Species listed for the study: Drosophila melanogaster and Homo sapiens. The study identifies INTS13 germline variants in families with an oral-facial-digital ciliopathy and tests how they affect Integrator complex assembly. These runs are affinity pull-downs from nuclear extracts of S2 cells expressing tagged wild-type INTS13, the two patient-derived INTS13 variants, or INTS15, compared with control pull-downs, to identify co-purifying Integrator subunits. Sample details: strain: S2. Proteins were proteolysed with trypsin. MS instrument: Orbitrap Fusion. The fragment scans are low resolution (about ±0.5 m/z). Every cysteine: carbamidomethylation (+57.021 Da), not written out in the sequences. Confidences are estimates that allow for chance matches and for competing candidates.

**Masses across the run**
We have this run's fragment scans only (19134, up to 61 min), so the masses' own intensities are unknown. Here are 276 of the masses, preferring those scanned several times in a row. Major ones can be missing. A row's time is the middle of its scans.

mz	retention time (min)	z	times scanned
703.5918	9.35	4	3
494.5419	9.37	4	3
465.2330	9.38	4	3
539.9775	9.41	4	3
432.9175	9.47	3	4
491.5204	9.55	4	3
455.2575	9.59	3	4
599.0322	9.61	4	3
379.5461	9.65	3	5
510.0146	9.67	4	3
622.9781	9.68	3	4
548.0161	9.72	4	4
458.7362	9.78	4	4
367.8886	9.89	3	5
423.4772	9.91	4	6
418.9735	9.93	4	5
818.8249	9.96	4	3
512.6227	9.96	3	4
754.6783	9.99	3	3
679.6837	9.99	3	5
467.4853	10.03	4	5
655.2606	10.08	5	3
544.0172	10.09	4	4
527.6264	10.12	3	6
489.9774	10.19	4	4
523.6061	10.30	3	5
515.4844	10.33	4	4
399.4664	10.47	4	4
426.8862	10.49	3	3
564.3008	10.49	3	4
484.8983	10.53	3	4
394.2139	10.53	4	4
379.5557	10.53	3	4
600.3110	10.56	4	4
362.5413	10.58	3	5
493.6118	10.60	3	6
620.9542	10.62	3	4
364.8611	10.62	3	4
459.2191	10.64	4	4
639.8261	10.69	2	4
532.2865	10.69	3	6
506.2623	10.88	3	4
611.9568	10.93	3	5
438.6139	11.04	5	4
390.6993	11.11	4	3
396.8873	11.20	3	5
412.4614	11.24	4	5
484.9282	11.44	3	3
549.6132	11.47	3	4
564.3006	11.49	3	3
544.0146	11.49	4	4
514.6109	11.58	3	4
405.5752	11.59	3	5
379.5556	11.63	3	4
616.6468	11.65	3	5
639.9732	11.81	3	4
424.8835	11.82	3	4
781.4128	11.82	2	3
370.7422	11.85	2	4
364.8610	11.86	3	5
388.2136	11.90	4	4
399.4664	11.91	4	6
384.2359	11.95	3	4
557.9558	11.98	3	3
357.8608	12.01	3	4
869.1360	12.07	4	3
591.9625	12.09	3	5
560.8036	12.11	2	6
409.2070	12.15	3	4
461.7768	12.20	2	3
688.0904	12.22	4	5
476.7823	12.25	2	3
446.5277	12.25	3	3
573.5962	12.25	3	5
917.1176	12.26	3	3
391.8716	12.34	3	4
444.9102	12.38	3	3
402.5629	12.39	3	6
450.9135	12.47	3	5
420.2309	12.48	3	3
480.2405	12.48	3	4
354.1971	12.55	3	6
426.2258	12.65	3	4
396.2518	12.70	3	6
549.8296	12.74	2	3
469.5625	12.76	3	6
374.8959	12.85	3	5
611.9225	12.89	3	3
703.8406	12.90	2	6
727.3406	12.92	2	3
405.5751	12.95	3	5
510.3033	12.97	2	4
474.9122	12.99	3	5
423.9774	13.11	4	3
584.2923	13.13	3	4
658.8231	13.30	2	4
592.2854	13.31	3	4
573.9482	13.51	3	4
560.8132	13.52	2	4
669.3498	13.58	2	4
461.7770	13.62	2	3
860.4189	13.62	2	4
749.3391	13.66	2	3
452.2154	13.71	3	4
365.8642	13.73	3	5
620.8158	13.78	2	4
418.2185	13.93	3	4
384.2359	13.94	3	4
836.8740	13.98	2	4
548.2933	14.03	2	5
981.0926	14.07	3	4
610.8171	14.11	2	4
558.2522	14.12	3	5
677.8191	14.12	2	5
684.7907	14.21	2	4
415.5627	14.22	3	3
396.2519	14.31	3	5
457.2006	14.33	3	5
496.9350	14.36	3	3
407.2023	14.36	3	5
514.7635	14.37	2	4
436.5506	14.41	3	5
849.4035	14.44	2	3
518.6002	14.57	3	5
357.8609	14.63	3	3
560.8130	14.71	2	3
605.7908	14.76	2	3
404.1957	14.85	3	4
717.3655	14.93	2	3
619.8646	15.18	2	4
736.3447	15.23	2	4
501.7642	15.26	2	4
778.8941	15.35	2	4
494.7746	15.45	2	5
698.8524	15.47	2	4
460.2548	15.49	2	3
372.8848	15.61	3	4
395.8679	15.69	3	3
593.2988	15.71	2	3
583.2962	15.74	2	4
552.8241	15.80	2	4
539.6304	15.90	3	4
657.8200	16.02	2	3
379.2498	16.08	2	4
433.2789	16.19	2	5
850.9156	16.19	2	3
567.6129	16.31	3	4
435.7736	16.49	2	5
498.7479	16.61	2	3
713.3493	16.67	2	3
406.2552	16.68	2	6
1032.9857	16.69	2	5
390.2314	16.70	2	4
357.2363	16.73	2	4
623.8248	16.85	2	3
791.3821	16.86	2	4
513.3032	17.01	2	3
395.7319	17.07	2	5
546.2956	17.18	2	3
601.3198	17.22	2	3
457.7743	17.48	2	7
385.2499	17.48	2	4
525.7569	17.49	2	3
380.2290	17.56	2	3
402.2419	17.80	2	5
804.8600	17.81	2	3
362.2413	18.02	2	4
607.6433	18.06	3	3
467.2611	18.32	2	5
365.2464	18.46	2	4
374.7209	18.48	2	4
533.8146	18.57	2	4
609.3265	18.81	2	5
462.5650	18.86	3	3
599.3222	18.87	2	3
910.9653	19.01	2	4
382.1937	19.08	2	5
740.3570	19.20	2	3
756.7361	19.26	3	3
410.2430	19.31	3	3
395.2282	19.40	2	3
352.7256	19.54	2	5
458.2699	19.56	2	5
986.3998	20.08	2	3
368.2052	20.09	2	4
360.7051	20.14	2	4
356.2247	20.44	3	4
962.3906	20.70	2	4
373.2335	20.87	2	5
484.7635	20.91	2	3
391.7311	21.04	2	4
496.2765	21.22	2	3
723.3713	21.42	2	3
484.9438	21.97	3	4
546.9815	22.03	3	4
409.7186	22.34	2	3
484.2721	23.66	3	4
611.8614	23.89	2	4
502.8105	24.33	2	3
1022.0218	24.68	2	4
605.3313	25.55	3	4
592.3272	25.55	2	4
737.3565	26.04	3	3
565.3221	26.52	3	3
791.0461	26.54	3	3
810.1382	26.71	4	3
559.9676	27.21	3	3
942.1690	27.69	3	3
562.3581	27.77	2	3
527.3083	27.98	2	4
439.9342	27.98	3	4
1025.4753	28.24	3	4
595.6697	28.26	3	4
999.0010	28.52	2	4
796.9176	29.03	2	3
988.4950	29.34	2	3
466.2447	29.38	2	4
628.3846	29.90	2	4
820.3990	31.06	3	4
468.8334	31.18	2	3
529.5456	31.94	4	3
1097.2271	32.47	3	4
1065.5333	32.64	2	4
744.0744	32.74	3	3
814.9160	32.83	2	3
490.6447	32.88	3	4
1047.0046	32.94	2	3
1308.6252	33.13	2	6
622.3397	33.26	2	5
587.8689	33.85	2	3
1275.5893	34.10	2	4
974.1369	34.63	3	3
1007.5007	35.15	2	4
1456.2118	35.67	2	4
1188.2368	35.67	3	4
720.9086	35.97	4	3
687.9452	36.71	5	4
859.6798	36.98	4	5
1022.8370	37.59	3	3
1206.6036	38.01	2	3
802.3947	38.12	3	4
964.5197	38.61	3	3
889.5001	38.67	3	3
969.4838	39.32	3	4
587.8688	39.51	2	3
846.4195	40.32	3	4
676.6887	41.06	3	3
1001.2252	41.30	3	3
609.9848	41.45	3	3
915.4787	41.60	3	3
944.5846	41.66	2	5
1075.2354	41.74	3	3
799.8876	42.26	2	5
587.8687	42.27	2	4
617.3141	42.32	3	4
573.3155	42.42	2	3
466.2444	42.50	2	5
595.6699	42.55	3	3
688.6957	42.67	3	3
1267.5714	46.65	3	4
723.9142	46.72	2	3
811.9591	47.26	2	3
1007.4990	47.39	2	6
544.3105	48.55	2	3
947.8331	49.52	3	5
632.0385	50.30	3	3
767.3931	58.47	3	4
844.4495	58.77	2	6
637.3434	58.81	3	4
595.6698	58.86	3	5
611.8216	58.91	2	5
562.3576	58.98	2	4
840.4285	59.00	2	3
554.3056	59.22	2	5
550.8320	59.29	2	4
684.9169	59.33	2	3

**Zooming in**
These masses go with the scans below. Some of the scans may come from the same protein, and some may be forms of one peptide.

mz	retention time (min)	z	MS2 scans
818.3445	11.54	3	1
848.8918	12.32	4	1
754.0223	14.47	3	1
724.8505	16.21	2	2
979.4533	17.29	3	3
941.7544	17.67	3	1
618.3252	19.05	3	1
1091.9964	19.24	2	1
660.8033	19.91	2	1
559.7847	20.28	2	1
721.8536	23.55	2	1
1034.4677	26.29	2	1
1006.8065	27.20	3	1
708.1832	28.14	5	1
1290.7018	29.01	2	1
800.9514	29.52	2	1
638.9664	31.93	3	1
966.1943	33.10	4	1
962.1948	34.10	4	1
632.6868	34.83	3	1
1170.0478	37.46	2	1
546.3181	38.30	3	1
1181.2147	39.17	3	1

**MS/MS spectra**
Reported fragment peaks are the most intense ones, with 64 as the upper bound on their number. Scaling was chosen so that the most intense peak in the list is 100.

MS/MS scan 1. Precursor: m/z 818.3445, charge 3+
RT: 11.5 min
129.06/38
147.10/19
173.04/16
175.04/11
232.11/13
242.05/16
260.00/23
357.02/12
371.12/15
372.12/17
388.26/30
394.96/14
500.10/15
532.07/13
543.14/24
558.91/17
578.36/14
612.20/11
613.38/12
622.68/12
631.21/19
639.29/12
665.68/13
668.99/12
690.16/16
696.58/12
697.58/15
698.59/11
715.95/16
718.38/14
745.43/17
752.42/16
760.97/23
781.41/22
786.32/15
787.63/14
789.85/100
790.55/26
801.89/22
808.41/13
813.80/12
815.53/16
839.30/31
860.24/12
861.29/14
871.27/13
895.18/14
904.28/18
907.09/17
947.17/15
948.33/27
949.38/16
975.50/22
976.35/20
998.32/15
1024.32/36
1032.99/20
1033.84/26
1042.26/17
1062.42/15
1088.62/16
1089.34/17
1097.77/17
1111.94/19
Labelled peaks: 789.85 (y14++) | 129.06 (y1-H2O+) | 1024.32 (b20-H2O++ or y19-H2O++) | 839.30 (y15++) | 388.26 (y3+) | 1033.84 (b20++) | 543.14 (b6-NH3+) | 260.00 (b3+) | 975.50 (y8+) | 1032.99 (y19++) | 147.10 (y1+) | 1097.77 (y20++) | 242.05 (b3-H2O+) | 173.04 (b2+) | 371.12 (b4-H2O+ or y3-NH3+) | 1062.42 (y9+) | 232.11 (a3+) | 613.38 (y5-H2O+) | 622.68 (b13-H2O++)
Best candidate: DGSENGSEVGSNEESDNDDKIQK
How sure: high
Protein: REST corepressor (CoRest, Q59E36)

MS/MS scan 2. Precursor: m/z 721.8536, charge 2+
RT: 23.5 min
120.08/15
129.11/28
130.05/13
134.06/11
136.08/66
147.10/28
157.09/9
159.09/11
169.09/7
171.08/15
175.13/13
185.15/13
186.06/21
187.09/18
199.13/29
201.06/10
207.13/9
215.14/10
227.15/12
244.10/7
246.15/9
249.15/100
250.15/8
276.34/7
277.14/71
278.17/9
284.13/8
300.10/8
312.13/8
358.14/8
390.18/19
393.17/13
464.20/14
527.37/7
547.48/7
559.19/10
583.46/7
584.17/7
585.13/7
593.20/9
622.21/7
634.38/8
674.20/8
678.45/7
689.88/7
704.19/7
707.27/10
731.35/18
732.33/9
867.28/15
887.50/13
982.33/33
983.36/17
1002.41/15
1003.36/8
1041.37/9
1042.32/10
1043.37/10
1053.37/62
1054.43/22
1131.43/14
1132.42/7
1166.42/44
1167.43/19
Labelled peaks: 249.15 (a2+) | 277.14 (b2+) | 1053.37 (y9+) | 1166.42 (y10+) | 982.33 (y8+) | 147.10 (y1+) | 129.11 (y1-H2O+) | 1054.43 (y9+ isotope) | 390.18 (b3+) | 1167.43 (y10+ isotope) | 983.36 (y8+ isotope) | 867.28 (y7+) | 120.08 (immonium F) | 464.20 (y4+) | 393.17 (y3+) | 707.27 (y6+) | 246.15 (y2+) | 593.20 (y5+) | 527.37 (y9++) | 584.17 (y10++)
Best candidate: YLLADCNEAFVK
How sure: high
Protein: DNA repair protein Rad21 (vtd, Q9UB09)

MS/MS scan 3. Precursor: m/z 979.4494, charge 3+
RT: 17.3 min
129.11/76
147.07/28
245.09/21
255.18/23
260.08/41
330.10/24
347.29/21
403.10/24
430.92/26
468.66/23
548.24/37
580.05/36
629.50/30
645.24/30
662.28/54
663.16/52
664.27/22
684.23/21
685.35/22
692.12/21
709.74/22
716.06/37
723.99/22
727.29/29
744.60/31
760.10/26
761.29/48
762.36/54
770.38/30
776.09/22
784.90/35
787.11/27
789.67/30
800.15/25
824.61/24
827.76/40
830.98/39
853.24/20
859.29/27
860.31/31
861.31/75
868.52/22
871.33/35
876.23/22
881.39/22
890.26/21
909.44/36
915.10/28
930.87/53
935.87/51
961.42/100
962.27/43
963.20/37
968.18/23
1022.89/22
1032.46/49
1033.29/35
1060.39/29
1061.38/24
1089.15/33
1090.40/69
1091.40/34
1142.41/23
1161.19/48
Labelled peaks: 861.31 (y8+) | 1090.40 (y11+) | 762.36 (y7+) | 1032.46 (y24++) | 260.08 (y2+) | 548.24 (y5+) | 1091.40 (y11+ isotope) | 860.31 (b19++) | 645.24 (y6-H2O+) | 147.07 (y1+) | 330.10 (y3-NH3+) | 685.35 (b6+) | 347.29 (y3+)
Best candidate: KMPPCATSADEAGSGGGSGGAGATVVN(deam)NSSLK
How sure: very low
Protein: non-specific serine/threonine protein kinase (Tlk, B7Z126), if the peptide is right

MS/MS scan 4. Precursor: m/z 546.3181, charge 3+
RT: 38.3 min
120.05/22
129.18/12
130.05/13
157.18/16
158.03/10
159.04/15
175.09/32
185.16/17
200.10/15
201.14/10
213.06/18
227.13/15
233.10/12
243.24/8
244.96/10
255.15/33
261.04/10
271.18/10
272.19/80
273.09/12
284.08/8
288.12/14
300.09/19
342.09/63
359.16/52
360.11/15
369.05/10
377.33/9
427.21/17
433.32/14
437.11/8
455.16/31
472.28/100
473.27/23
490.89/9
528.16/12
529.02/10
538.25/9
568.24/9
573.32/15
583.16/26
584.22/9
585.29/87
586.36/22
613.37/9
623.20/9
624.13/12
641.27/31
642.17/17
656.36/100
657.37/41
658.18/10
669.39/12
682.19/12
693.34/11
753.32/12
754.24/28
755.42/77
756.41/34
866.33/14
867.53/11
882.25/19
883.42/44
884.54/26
Labelled peaks: 656.36 (y6+) | 472.28 (y4+) | 585.29 (y5+) | 272.19 (a2+) | 755.42 (y7+) | 342.09 (y3-NH3+) | 359.16 (y3+) | 883.42 (y8+) | 657.37 (y6+ isotope) | 756.41 (y7+ isotope) | 175.09 (y1+) | 641.27 (b5+) | 754.24 (b6+) | 583.16 (b10++) | 884.54 (y8+ isotope) | 473.27 (y4+ isotope) | 586.36 (y5+ isotope) | 300.09 (b2+) | 642.17 (b5+ isotope) | 360.11 (y3+ isotope) | 159.04 (immonium W) | 288.12 (y2+) | 669.39 (y12++) | 623.20 (b5-H2O+)
Best candidate: WLPDEIQVALLAIR
How sure: high
Protein: REST corepressor (CoRest, Q59E36)

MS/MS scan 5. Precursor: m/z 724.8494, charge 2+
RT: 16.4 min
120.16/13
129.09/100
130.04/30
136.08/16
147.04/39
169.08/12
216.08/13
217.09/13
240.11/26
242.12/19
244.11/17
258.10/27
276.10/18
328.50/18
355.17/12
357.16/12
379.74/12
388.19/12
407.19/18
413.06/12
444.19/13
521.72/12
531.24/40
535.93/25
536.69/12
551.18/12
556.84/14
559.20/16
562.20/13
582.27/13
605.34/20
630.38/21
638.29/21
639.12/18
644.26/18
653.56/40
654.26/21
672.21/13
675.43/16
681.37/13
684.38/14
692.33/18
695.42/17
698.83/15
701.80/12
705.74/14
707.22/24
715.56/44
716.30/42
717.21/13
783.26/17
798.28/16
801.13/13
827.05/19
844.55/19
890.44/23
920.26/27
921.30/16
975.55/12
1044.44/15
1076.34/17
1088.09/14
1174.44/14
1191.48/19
Labelled peaks: 129.09 (y1-H2O+) | 715.56 (parent-H2O++) | 531.24 (a5+) | 147.04 (y1+) | 258.10 (b2+) | 240.11 (b2-H2O+) | 890.44 (y7+) | 654.26 (b6-H2O+) | 1191.48 (y10+) | 276.10 (y2+) | 407.19 (y3+) | 644.26 (a6+) | 783.26 (b7-NH3+) | 1076.34 (y9+) | 559.20 (b5+) | 1174.44 (y10-NH3+) | 672.21 (b6+) | 444.19 (b4+) | 355.17 (b3-H2O+)
Best candidate: KEDADLQLEMEK
How sure: high
Protein: non-specific serine/threonine protein kinase (Tlk, B7Z126)

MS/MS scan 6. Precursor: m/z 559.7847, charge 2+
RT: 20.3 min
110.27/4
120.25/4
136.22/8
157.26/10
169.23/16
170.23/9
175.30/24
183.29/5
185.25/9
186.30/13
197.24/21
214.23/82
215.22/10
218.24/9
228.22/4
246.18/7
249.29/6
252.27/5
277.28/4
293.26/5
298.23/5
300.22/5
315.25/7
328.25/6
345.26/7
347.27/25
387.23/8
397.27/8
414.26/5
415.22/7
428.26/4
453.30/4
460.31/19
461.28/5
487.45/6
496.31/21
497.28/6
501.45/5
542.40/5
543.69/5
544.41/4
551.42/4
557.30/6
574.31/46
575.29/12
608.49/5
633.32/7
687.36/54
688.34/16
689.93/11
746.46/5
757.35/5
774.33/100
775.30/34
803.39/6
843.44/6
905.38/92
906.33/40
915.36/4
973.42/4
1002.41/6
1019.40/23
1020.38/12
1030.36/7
Labelled peaks: 774.33 (y7+) | 905.38 (y8+) | 214.23 (b2+) | 687.36 (y6+) | 574.31 (y5+) | 906.33 (y8+ isotope) | 775.30 (y7+ isotope) | 347.27 (y3+) | 175.30 (y1+) | 1019.40 (y9+) | 197.24 (b2-NH3+) | 460.31 (y4+) | 688.34 (y6+ isotope) | 186.30 (a2+) | 1020.38 (y9+ isotope) | 575.29 (y5+ isotope) | 157.26 (y1-H2O+) | 345.26 (b3+) | 415.22 (b4-NH3+) | 557.30 (y5-NH3+) | 1002.41 (y9-NH3+) | 328.25 (b3-NH3+) | 461.28 (y4+ isotope) | 757.35 (y7-NH3+) | 414.26 (b4-H2O+) | 453.30 (y8++)
Best candidate: VNMSLNLGDR
How sure: high
Protein: non-specific serine/threonine protein kinase (Tlk, B7Z126)

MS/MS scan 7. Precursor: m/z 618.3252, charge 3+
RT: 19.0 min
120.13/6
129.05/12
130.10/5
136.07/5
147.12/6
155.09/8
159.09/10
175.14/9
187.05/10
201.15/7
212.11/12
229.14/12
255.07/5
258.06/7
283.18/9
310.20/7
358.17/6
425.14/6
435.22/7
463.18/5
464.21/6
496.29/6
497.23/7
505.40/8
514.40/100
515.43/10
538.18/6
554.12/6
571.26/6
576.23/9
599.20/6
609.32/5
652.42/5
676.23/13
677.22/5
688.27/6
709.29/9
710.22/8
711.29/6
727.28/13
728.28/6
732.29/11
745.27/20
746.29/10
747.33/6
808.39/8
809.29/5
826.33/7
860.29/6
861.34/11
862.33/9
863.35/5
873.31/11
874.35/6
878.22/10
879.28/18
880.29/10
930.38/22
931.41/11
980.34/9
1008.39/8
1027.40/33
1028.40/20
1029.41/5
Labelled peaks: 514.40 (y12++) | 1027.40 (y12+) | 930.38 (y11+) | 745.27 (y8+) | 1028.40 (y12+ isotope) | 727.28 (b8+) | 129.05 (b2++) | 229.14 (a2+) | 873.31 (y10+) | 931.41 (y11+ isotope) | 746.29 (y8+ isotope) | 709.29 (b8-H2O+) | 175.14 (y1+) | 980.34 (b11+) | 808.39 (b9-H2O+) | 497.23 (b5-NH3+) | 826.33 (b9+) | 874.35 (y10+ isotope) | 688.27 (y7+) | 571.26 (b6+) | 358.17 (b3+)
Best candidate: QQTGVGVGVPGGAGGNTAGLR
How sure: high
Protein: non-specific serine/threonine protein kinase (Tlk, B7Z126)

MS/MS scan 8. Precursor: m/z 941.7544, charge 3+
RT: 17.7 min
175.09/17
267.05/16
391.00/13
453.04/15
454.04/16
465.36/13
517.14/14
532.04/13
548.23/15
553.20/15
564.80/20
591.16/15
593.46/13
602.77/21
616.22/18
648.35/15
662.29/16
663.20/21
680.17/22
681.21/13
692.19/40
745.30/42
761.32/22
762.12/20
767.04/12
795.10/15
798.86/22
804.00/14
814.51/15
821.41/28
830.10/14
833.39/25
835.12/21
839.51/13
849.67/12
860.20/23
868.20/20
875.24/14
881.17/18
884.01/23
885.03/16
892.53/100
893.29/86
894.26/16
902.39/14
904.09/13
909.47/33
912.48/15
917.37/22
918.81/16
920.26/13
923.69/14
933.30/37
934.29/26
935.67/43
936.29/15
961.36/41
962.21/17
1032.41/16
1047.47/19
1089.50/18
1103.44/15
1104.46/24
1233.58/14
Labelled peaks: 935.67 (parent-H2O+++) | 961.36 (y9+) | 860.20 (y8+) | 761.32 (y7+) | 868.20 (b20++) | 1089.50 (y11+) | 962.21 (y9+ isotope) | 662.29 (y6+) | 1032.41 (y10+) | 548.23 (y5+) | 804.00 (b18++) | 767.04 (y18++)
Best candidate: M(ox)PPCATSADEAGSGGGSGGAGATVVNNSSLK
How sure: fairly high
Protein: non-specific serine/threonine protein kinase (Tlk, B7Z126)

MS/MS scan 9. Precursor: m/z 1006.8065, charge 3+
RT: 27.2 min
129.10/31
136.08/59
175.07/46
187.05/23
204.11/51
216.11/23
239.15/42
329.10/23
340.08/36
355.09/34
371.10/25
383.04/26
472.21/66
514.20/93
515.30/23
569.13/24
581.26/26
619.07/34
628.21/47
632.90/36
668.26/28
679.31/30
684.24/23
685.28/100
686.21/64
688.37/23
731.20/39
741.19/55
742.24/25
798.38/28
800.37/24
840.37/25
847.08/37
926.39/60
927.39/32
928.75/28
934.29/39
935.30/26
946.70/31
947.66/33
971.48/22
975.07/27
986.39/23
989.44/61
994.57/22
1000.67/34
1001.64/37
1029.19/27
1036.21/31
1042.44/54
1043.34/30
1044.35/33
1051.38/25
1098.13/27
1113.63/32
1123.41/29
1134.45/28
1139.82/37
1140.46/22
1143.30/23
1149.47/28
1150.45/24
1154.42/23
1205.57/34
Labelled peaks: 685.28 (y6+) | 514.20 (y4+) | 989.44 (b16++) | 136.08 (immonium Y) | 1042.44 (y9+) | 628.21 (y5+) | 175.07 (y1+) | 632.90 (b11++) | 1000.67 (parent-H2O+++) | 1205.57 (y10+) | 129.10 (b2++) | 1043.34 (y9+ isotope) | 798.38 (y7+) | 668.26 (b6+) | 581.26 (b5+) | 371.10 (b3+) | 1051.38 (b9+) | 515.30 (y4+ isotope)
Best candidate: KQNPLSYGYNVYEEQYDELGNPIER
How sure: high
Protein: LD23187p (Dmel\CG6686, Q95TU2)

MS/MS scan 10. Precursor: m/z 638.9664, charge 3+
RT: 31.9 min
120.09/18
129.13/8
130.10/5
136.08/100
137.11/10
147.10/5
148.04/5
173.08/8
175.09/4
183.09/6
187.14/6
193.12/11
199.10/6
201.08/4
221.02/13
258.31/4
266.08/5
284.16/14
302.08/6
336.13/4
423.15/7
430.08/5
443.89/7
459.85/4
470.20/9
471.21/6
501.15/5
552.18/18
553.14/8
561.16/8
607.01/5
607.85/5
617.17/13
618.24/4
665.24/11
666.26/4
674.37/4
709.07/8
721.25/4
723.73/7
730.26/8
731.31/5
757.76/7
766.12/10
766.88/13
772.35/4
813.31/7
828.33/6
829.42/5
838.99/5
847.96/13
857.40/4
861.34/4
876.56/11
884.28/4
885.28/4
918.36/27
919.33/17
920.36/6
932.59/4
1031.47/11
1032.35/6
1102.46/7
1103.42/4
Labelled peaks: 136.08 (immonium Y) | 918.36 (y7+) | 120.09 (immonium F) | 552.18 (y9++) | 919.33 (y7+ isotope) | 284.16 (y2+) | 617.17 (y4+) | 221.02 (b2+) | 847.96 (y14++) | 1031.47 (y8+) | 876.56 (y15++) | 193.12 (a2+) | 766.12 (y13++) | 470.20 (y3+) | 129.13 (y1-H2O+) | 730.26 (y5+) | 1102.46 (y9+) | 813.31 (b7+) | 1032.35 (y8+ isotope) | 147.10 (y1+) | 266.08 (y2-H2O+) | 1103.42 (y9+ isotope) | 618.24 (y4+ isotope) | 884.28 (b8+) | 861.34 (y6+)
Best candidate: YGYN(deam)GEQALGMLFWHK
How sure: fairly high
Protein: REST corepressor (CoRest, Q59E36)

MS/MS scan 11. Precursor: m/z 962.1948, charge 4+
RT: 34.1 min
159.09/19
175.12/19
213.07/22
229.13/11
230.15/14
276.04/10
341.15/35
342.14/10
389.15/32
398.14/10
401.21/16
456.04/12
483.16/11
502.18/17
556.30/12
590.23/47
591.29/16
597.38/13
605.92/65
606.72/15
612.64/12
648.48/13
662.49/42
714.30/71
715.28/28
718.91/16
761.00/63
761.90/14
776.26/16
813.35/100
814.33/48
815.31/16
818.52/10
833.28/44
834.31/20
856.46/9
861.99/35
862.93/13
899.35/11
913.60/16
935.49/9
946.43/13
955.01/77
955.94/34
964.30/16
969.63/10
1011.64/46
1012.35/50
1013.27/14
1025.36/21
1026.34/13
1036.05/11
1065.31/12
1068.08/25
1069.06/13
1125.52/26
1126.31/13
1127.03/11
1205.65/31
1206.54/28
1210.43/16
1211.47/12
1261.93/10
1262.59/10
Labelled peaks: 813.35 (b7+) | 955.01 (y16++) | 714.30 (b6+) | 605.92 (b11++) | 761.00 (y13++) | 814.33 (b7+ isotope) | 590.23 (y5+) | 1011.64 (y17++) | 833.28 (y7+) | 662.49 (b12++) | 861.99 (y15++) | 389.15 (y6++) | 1205.65 (y20++) | 715.28 (b6+ isotope) | 1125.52 (y19++ or a10+) | 1068.08 (y18++) | 1025.36 (b9+) | 834.31 (y7+ isotope) | 159.09 (immonium W) | 175.12 (y1+) | 591.29 (y5+ isotope) | 776.26 (y6+) | 1210.43 (b11+) | 964.30 (y8+) | 718.91 (b13++) | 401.21 (b3+) | 1026.34 (b9+ isotope) | 1065.31 (y9+) | 1211.47 (b11+ isotope) | 818.52 (y14++) | 1261.93 (y21++) | 969.63 (b17++) | 856.46 (b15++)
Best candidate: IMRPTDVPDQGLLCDLLWSDPDKDTMGWGENDR
How sure: high
Protein: Serine/threonine-protein phosphatase alpha-2 isoform (Pp1-87B, P12982) (or a close relative)

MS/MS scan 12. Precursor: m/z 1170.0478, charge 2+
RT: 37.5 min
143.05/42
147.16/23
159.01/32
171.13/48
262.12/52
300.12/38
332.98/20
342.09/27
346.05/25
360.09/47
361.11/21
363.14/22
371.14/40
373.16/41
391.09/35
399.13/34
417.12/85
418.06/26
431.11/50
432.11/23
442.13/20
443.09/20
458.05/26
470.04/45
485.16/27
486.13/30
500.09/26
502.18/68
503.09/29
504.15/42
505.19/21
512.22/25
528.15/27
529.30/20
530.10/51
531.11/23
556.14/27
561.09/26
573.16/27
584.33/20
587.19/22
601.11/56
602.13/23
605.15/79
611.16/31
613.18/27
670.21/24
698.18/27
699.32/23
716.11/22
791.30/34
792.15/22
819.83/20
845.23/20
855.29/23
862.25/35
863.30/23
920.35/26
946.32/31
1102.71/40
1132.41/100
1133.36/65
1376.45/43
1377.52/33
Labelled peaks: 1132.41 (y9+) | 417.12 (b4+) | 605.15 (y5+) | 502.18 (a5+) | 1133.36 (y9+ isotope) | 601.11 (b6+) | 262.12 (y2+) | 530.10 (b5+) | 171.13 (b2+) | 1376.45 (y11+) | 143.05 (a2+) | 504.15 (y4+) | 862.25 (b8+) | 391.09 (y3+) | 399.13 (b4-H2O+) | 791.30 (y6+) | 1377.52 (y11+ isotope) | 159.01 (immonium W) | 946.32 (b9-NH3+) | 698.18 (b7-NH3+) | 573.16 (a6+) | 920.35 (y7+) | 418.06 (b4+ isotope) | 512.22 (b5-H2O+) | 531.11 (b5+ isotope) | 147.16 (y1+) | 602.13 (b6+ isotope) | 863.30 (b8+ isotope) | 792.15 (y6+ isotope) | 587.19 (y5-H2O+) | 845.23 (b8-NH3+)
Best candidate: AVMDLANFTPFPDEWTIEDK
How sure: high
Protein: REST corepressor (CoRest, Q59E36)

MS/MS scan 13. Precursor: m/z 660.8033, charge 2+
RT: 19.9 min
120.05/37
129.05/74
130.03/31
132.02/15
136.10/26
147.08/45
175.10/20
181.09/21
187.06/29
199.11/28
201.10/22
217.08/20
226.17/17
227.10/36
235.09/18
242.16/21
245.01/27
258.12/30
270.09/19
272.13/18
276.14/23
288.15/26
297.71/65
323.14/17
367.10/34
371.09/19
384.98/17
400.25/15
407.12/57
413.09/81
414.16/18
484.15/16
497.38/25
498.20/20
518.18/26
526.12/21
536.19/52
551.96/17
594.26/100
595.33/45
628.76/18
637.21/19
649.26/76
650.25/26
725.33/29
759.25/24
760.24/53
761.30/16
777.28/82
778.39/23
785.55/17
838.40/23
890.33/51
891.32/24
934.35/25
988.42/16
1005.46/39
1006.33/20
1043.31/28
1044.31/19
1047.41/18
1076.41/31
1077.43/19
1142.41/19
Relative to scan 5, this peptide measures about 128.09 Da lighter. Shared peaks include that scan's y1+, y2+, y3+, y7+ and y9+.
Labelled peaks: 777.28 (y6+) | 413.09 (b4-H2O+) | 649.26 (y5+) | 129.05 (y1-H2O+) | 407.12 (y3+) | 536.19 (y4+) | 890.33 (y7+) | 147.08 (y1+) | 1005.46 (y8+) | 227.10 (b2-H2O+) | 1076.41 (y9+) | 258.12 (y2-H2O+) | 245.01 (b2+) | 650.25 (y5+ isotope) | 518.18 (y4-H2O+) | 288.15 (a3+) | 891.32 (y7+ isotope) | 276.14 (y2+) | 778.39 (y6+ isotope) | 526.12 (b5-H2O+) | 217.08 (a2+) | 1006.33 (y8+ isotope) | 1077.43 (y9+ isotope) | 414.16 (b4-H2O+ isotope) | 988.42 (y8-NH3+)
Best candidate: EDADLQLEMEK
How sure: high
Protein: non-specific serine/threonine protein kinase (Tlk, B7Z126)

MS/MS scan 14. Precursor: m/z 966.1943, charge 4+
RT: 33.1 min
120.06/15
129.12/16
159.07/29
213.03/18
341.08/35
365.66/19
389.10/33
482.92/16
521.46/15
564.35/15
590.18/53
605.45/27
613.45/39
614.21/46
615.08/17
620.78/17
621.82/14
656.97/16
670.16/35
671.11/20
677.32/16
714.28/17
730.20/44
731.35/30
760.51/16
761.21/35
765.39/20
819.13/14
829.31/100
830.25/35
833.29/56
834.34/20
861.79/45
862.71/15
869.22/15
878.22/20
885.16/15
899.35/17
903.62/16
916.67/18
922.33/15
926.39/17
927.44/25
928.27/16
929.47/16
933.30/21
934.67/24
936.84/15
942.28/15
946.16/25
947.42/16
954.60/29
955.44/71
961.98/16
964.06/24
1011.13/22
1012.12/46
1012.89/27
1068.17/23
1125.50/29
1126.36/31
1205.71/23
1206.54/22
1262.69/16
Relative to scan 11, this peptide measures about 16.00 Da heavier. The peaks in common include that scan's y5+, y7+, y13++, y15++, y18++ and y20++. Shifted by that mass, divided by the ion's charge: scan 11's b6+ to 730.20, b7+ to 829.31, b11++ to 614.21, b12++ to 670.16.
Labelled peaks: 829.31 (b7+) | 833.29 (y7+) | 590.18 (y5+) | 614.21 (b11++) | 861.79 (y15++) | 730.20 (b6+) | 830.25 (b7+ isotope) | 670.16 (b12++) | 761.21 (y13++) | 389.10 (a3+) | 159.07 (immonium W) | 1125.50 (y19++) | 1068.17 (y18++) | 1205.71 (y20++) | 933.30 (b24+++) | 834.34 (y7+ isotope) | 365.66 (b6++) | 926.39 (b8+) | 961.98 (parent-H2O++++) | 521.46 (b9++)
Best candidate: IM(ox)RPTDVPDQGLLCDLLWSDPDKDTMGWGENDR
How sure: high
Protein: Serine/threonine-protein phosphatase alpha-2 isoform (Pp1-87B, P12982) (or a close relative)

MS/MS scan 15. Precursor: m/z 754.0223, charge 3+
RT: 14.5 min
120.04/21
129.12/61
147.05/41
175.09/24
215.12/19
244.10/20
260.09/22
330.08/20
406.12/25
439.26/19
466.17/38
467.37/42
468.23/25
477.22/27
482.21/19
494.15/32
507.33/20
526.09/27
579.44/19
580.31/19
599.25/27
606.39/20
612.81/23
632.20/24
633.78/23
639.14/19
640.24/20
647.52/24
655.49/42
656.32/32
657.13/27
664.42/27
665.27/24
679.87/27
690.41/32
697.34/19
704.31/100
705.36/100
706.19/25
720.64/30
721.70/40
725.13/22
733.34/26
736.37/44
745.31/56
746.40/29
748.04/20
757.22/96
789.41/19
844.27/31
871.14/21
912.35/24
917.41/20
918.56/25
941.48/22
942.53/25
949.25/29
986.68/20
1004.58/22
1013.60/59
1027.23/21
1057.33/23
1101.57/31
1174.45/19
Labelled peaks: 129.12 (y1-H2O+) | 147.05 (y1+) | 690.41 (y7+) | 1101.57 (y11+) | 477.22 (y5+) | 406.12 (b7++) | 912.35 (b8+) | 1057.33 (b20++) | 1004.58 (y10+) | 748.04 (parent-H2O+++) | 917.41 (y9+) | 215.12 (a2+)
Best candidate: LEEHQSSTCSPSNLNVTATGK
How sure: fairly high
Protein: Protein HIRA homolog (Hira, O17468)

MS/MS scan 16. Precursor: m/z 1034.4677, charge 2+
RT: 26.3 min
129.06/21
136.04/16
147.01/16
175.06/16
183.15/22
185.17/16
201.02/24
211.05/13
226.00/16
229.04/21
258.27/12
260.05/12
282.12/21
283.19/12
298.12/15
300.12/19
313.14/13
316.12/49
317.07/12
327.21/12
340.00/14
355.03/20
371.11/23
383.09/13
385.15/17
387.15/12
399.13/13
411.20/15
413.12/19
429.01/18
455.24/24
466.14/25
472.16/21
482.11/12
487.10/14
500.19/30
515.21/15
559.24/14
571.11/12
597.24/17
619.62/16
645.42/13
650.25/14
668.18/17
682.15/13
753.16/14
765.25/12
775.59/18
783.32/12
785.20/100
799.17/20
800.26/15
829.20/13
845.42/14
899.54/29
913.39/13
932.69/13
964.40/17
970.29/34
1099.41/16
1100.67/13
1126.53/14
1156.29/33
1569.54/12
Labelled peaks: 785.20 (y16++) | 316.12 (b3+) | 970.29 (y10+) | 1156.29 (y12+) | 500.19 (b5+) | 899.54 (y9+) | 466.14 (y4+) | 201.02 (b2+) | 183.15 (b2-H2O+) | 472.16 (a5+) | 429.01 (b4+) | 597.24 (b6+) | 668.18 (y6+) | 1099.41 (y11+) | 175.06 (y1+) | 411.20 (b4-H2O+) | 298.12 (b3-H2O+) | 650.25 (y6-H2O+) | 482.11 (b5-H2O+)
Best candidate: AEDLAPLAMGEASGSSDFGSR
How sure: high
Protein: LD23187p (Dmel\CG6686, Q95TU2)

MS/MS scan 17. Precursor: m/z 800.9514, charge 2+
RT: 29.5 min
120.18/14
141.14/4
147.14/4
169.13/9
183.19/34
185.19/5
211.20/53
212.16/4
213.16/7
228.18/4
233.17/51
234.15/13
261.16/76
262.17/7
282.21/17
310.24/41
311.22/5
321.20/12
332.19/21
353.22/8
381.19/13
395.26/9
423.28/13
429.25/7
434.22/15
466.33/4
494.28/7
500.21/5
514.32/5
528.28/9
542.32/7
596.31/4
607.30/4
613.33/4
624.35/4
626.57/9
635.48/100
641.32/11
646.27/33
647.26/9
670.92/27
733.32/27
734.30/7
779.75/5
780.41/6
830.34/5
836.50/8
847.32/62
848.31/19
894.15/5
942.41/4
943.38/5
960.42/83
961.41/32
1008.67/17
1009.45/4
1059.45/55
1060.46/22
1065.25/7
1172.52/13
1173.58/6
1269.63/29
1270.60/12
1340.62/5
Labelled peaks: 635.48 (y12++) | 960.42 (y9+) | 261.16 (b2+) | 847.32 (y8+) | 1059.45 (y10+) | 233.17 (a2+) | 646.27 (y6+) | 961.41 (y9+ isotope) | 1269.63 (y12+) | 733.32 (y7+) | 670.92 (y13++) | 1060.46 (y10+ isotope) | 332.19 (b3+) | 848.31 (y8+ isotope) | 434.22 (y4+) | 120.18 (immonium F) | 1172.52 (y11+) | 1270.60 (y12+ isotope) | 321.20 (y3+) | 641.32 (b6+) | 647.26 (y6+ isotope) | 429.25 (b4+) | 734.30 (y7+ isotope) | 542.32 (b5+) | 1173.58 (y11+ isotope) | 1340.62 (y13+) | 830.34 (y8-NH3+) | 943.38 (y9-NH3+) | 514.32 (a5+) | 624.35 (b6-NH3+) | 147.14 (y1+) | 613.33 (a6+) | 942.41 (y9-H2O+)
Best candidate: IFAPLVINSPDLSSK
How sure: high
Protein: Transcription factor Jra (Jra, P18289)

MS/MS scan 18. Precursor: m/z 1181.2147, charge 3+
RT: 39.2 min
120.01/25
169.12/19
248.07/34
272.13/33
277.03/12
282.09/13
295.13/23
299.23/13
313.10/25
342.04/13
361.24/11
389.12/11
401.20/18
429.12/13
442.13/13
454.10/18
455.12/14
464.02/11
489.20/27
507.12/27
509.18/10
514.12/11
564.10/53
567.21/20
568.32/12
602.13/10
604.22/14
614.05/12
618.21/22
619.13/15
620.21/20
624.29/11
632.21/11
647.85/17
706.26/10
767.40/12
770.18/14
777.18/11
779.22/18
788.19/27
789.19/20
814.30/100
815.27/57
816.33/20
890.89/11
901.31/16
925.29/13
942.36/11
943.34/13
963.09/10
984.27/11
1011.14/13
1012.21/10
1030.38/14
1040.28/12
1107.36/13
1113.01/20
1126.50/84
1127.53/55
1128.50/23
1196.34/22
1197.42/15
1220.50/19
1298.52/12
Labelled peaks: 814.30 (y7+) | 1126.50 (y10+) | 815.27 (y7+ isotope) | 1127.53 (y10+ isotope) | 564.10 (y10++) | 248.07 (y2+) | 489.20 (y4+) | 120.01 (immonium F) | 1196.34 (b12+) | 618.21 (y5+) | 401.20 (b4+) | 1197.42 (b12+ isotope) | 1298.52 (y12+) | 942.36 (y8+) | 361.24 (y3+) | 777.18 (b8+)
Best candidate: LDGDGFGDSFGQPALFEDDLFGDPSQPVEQITK
How sure: fairly high
Protein: DNA repair protein Rad21 (vtd, Q9UB09)

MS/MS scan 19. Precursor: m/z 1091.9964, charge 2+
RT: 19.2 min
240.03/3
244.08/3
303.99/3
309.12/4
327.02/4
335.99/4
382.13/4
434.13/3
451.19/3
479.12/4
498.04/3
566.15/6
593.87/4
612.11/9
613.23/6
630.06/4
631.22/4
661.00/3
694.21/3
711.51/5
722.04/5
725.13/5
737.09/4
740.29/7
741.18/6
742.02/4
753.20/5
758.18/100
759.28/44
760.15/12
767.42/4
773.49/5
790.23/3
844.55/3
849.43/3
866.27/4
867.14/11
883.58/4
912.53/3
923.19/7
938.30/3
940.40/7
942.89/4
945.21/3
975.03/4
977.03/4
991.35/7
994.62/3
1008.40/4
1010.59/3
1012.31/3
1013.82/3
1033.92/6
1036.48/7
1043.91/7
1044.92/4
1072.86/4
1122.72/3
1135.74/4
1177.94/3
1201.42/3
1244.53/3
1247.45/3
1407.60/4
Labelled peaks: 758.18 (y7+) | 759.28 (y7+ isotope) | 867.14 (b16++) | 740.29 (y7-H2O+) | 940.40 (y9-H2O+) | 991.35 (b9-NH3+) | 725.13 (a6+) | 753.20 (b6+) | 1008.40 (b9+) | 866.27 (b7+) | 1407.60 (b13-H2O+) | 240.03 (b2-NH3+) | 244.08 (y2-H2O+)
Best candidate: QQVMEHIAAGCTVPPNSTDQ
How sure: fairly high
Protein: Transcription factor Jra (Jra, P18289)

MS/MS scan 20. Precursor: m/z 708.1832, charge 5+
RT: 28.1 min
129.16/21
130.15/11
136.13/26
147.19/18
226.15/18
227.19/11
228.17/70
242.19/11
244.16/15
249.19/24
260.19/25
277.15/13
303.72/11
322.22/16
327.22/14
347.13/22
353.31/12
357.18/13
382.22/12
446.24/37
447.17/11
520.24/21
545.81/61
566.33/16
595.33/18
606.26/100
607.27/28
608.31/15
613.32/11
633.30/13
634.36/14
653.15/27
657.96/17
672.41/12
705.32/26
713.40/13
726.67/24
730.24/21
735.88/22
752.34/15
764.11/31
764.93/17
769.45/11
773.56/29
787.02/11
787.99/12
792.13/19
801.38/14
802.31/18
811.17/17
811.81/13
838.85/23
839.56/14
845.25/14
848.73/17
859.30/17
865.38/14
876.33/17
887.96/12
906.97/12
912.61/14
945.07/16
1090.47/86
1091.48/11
Labelled peaks: 606.26 (y5+) | 446.24 (y4+) | 607.27 (y5+ isotope) | 653.15 (b11++) | 705.32 (y6+) | 260.19 (y2+) | 249.19 (a2+) | 520.24 (b4+) | 792.13 (b13++) | 147.19 (y1+) | 876.33 (y8+) | 801.38 (y7-H2O+) | 912.61 (b15++ or y17-H2O++) | 633.30 (b5+) | 277.15 (b2+) | 353.31 (y6++) | 447.17 (y4+ isotope) | 303.72 (y5++) | 242.19 (y2-H2O+)
Best candidate: YLNEIKPPVIHYDLKPGNILLTEGNVCGEIK
How sure: high
Protein: non-specific serine/threonine protein kinase (Tlk, B7Z126)

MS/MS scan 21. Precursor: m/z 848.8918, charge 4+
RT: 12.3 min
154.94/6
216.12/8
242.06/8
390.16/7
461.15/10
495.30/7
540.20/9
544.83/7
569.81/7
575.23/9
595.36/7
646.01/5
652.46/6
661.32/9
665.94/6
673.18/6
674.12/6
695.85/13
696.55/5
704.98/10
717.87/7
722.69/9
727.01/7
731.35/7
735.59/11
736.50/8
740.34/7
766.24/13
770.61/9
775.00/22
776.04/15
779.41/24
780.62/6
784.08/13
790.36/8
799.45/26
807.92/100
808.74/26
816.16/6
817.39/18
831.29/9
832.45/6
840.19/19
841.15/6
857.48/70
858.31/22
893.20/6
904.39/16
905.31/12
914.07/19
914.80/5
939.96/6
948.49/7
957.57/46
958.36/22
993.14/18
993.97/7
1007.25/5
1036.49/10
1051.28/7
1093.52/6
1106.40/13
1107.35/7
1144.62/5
Labelled peaks: 807.92 (y17++) | 857.48 (y18++) | 957.57 (y20++) | 779.41 (y16++) | 914.07 (y19++) | 840.19 (b18++) | 817.39 (y8+) | 993.14 (y21++) | 904.39 (y9+) | 1106.40 (b12+) | 784.08 (b17++) | 1036.49 (y22++) | 461.15 (y4+) | 704.98 (b15++) | 831.29 (b18-H2O++) | 661.32 (b14++) | 575.23 (y5+) | 242.06 (b3+) | 740.34 (b16++) | 390.16 (y3+) | 1107.35 (b12+ isotope) | 893.20 (b9+) | 1093.52 (y23++) | 673.18 (b7-H2O+) | 154.94 (b2+) | 1007.25 (b11+)
Best candidate: GPSPNTHTTGGVTNSASLVGSGNNSGHSGNANANEK
How sure: high
Protein: REST corepressor (CoRest, Q59E36)

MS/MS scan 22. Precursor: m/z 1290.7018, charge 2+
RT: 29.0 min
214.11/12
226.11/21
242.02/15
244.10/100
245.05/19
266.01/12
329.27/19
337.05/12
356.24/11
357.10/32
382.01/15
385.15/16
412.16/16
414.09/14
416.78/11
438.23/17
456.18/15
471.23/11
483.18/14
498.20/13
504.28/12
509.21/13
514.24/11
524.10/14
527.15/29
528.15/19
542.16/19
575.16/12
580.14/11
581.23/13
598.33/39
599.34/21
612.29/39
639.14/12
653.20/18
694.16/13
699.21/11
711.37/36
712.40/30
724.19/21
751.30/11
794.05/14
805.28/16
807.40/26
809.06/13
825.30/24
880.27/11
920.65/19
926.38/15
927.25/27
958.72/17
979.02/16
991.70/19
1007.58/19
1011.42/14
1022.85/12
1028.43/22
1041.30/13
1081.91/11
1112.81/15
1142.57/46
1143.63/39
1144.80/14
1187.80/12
Labelled peaks: 244.10 (y2+) | 1142.57 (y24++) | 598.33 (y5+ or b7+) | 711.37 (y6+) | 357.10 (y3+) | 527.15 (b6+) | 807.40 (b9-H2O+) | 825.30 (b9+) | 226.11 (y2-H2O+) | 1007.58 (b11-H2O+) | 438.23 (b5-H2O+) | 385.15 (b4+) | 456.18 (b5+) | 1011.42 (y10+) | 509.21 (b6-H2O+) | 581.23 (y5-NH3+ or b7-NH3+) | 694.16 (b8-H2O+) | 580.14 (b7-H2O+)
Best candidate: TPVSAAANLSIQNAGSSGATAIQIIPK
How sure: fairly high
Protein: Transcription factor Jra (Jra, P18289)

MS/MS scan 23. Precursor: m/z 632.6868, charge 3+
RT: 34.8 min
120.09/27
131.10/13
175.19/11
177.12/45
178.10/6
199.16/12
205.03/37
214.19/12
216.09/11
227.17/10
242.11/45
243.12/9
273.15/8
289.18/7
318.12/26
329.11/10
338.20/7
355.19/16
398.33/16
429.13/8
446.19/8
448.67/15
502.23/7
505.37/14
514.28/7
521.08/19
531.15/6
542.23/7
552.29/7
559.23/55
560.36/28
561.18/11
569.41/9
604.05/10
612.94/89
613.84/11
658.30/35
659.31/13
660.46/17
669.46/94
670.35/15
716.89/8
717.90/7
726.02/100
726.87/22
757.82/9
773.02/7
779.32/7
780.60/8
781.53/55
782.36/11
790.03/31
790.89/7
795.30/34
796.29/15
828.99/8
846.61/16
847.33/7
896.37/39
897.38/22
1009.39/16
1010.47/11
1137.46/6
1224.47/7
Labelled peaks: 726.02 (y13++) | 669.46 (y12++ or b12++) | 612.94 (y11++) | 559.23 (y5+ or b5+) | 177.12 (a2+) | 896.37 (y8+) | 205.03 (b2+) | 658.30 (y6+) | 795.30 (y7+) | 790.03 (y14++) | 120.09 (immonium F) | 318.12 (b3+) | 897.38 (y8+ isotope) | 660.46 (b12-H2O++ or y12-H2O++) | 1009.39 (y9+) | 846.61 (y15++) | 398.33 (y7++) | 448.67 (y8++) | 796.29 (y7+ isotope) | 505.37 (y9++) | 659.31 (y6+ isotope) | 1010.47 (y9+ isotope) | 175.19 (y1+) | 569.41 (y10++) | 429.13 (b4-NH3+) | 446.19 (b4+) | 716.89 (y13-H2O++) | 502.23 (y4+) | 1224.47 (y11+) | 289.18 (y2+) | 1137.46 (y10+)
Best candidate: GFLQLLSQLTHVGNVNR
How sure: high
Protein: Glucosamine 6-phosphate N-acetyltransferase (Gnpnat, A0A0B4KI57)

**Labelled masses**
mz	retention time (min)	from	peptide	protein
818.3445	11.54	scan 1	DGSENGSEVGSNEESDNDDKIQK	CoRest
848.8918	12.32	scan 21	GPSPNTHTTGGVTNSASLVGSGNNSGHSGNANANEK	CoRest
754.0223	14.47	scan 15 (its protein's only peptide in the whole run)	LEEHQSSTCSPSNLNVTATGK	Hira (rests on one peptide)
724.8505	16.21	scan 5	KEDADLQLEMEK	Tlk
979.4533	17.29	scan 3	KMPPCATSADEAGSGGGSGGAGATVVN(deam)NSSLK (only a guess)	Tlk, if the peptide is right
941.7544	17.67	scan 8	M(ox)PPCATSADEAGSGGGSGGAGATVVNNSSLK	Tlk
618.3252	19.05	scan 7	QQTGVGVGVPGGAGGNTAGLR	Tlk
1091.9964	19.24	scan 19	QQVMEHIAAGCTVPPNSTDQ	Jra
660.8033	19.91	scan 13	EDADLQLEMEK	Tlk
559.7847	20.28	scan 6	VNMSLNLGDR	Tlk
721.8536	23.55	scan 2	YLLADCNEAFVK	vtd
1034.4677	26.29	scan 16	AEDLAPLAMGEASGSSDFGSR	LD23187p (Q95TU2)
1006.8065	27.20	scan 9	KQNPLSYGYNVYEEQYDELGNPIER	LD23187p (Q95TU2)
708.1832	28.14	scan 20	YLNEIKPPVIHYDLKPGNILLTEGNVCGEIK	Tlk
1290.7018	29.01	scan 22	TPVSAAANLSIQNAGSSGATAIQIIPK	Jra
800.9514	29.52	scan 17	IFAPLVINSPDLSSK	Jra
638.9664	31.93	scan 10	YGYN(deam)GEQALGMLFWHK	CoRest
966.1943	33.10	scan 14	IM(ox)RPTDVPDQGLLCDLLWSDPDKDTMGWGENDR	Pp1-87B (or a close relative)
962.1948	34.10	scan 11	IMRPTDVPDQGLLCDLLWSDPDKDTMGWGENDR	Pp1-87B (or a close relative)
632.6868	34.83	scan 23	GFLQLLSQLTHVGNVNR	Gnpnat
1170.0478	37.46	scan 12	AVMDLANFTPFPDEWTIEDK	CoRest
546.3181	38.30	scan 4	WLPDEIQVALLAIR	CoRest
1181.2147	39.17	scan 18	LDGDGFGDSFGQPALFEDDLFGDPSQPVEQITK	vtd

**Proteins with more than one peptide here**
- Scans 1, 4, 10, 12 and 21: 5 peptides of REST corepressor (CoRest, Q59E36). These scans cover residues 20-55, 146-161, 167-186, 245-267 and 307-320 of its 590 residues.
- Scans 2 and 18: 2 peptides of DNA repair protein Rad21 (vtd, Q9UB09). These scans cover residues 73-84 and 214-246 of its 715 residues.
- Scans 5, 6, 7, 8, 13 and 20: 6 peptides of non-specific serine/threonine protein kinase (Tlk, B7Z126). These scans cover residues 459-489, 501-510, 562-582, 1106-1117 and 1268-1298 of its 1489 residues. Scan 3 may belong here too.
- Scans 9 and 16: 2 peptides of LD23187p (Dmel\CG6686, Q95TU2). These scans cover residues 495-519 and 606-626 of its 970 residues.
- Scans 17, 19 and 22: 3 peptides of Transcription factor Jra (Jra, P18289). These scans cover residues 3-29, 74-88 and 270-289 of its 289 residues.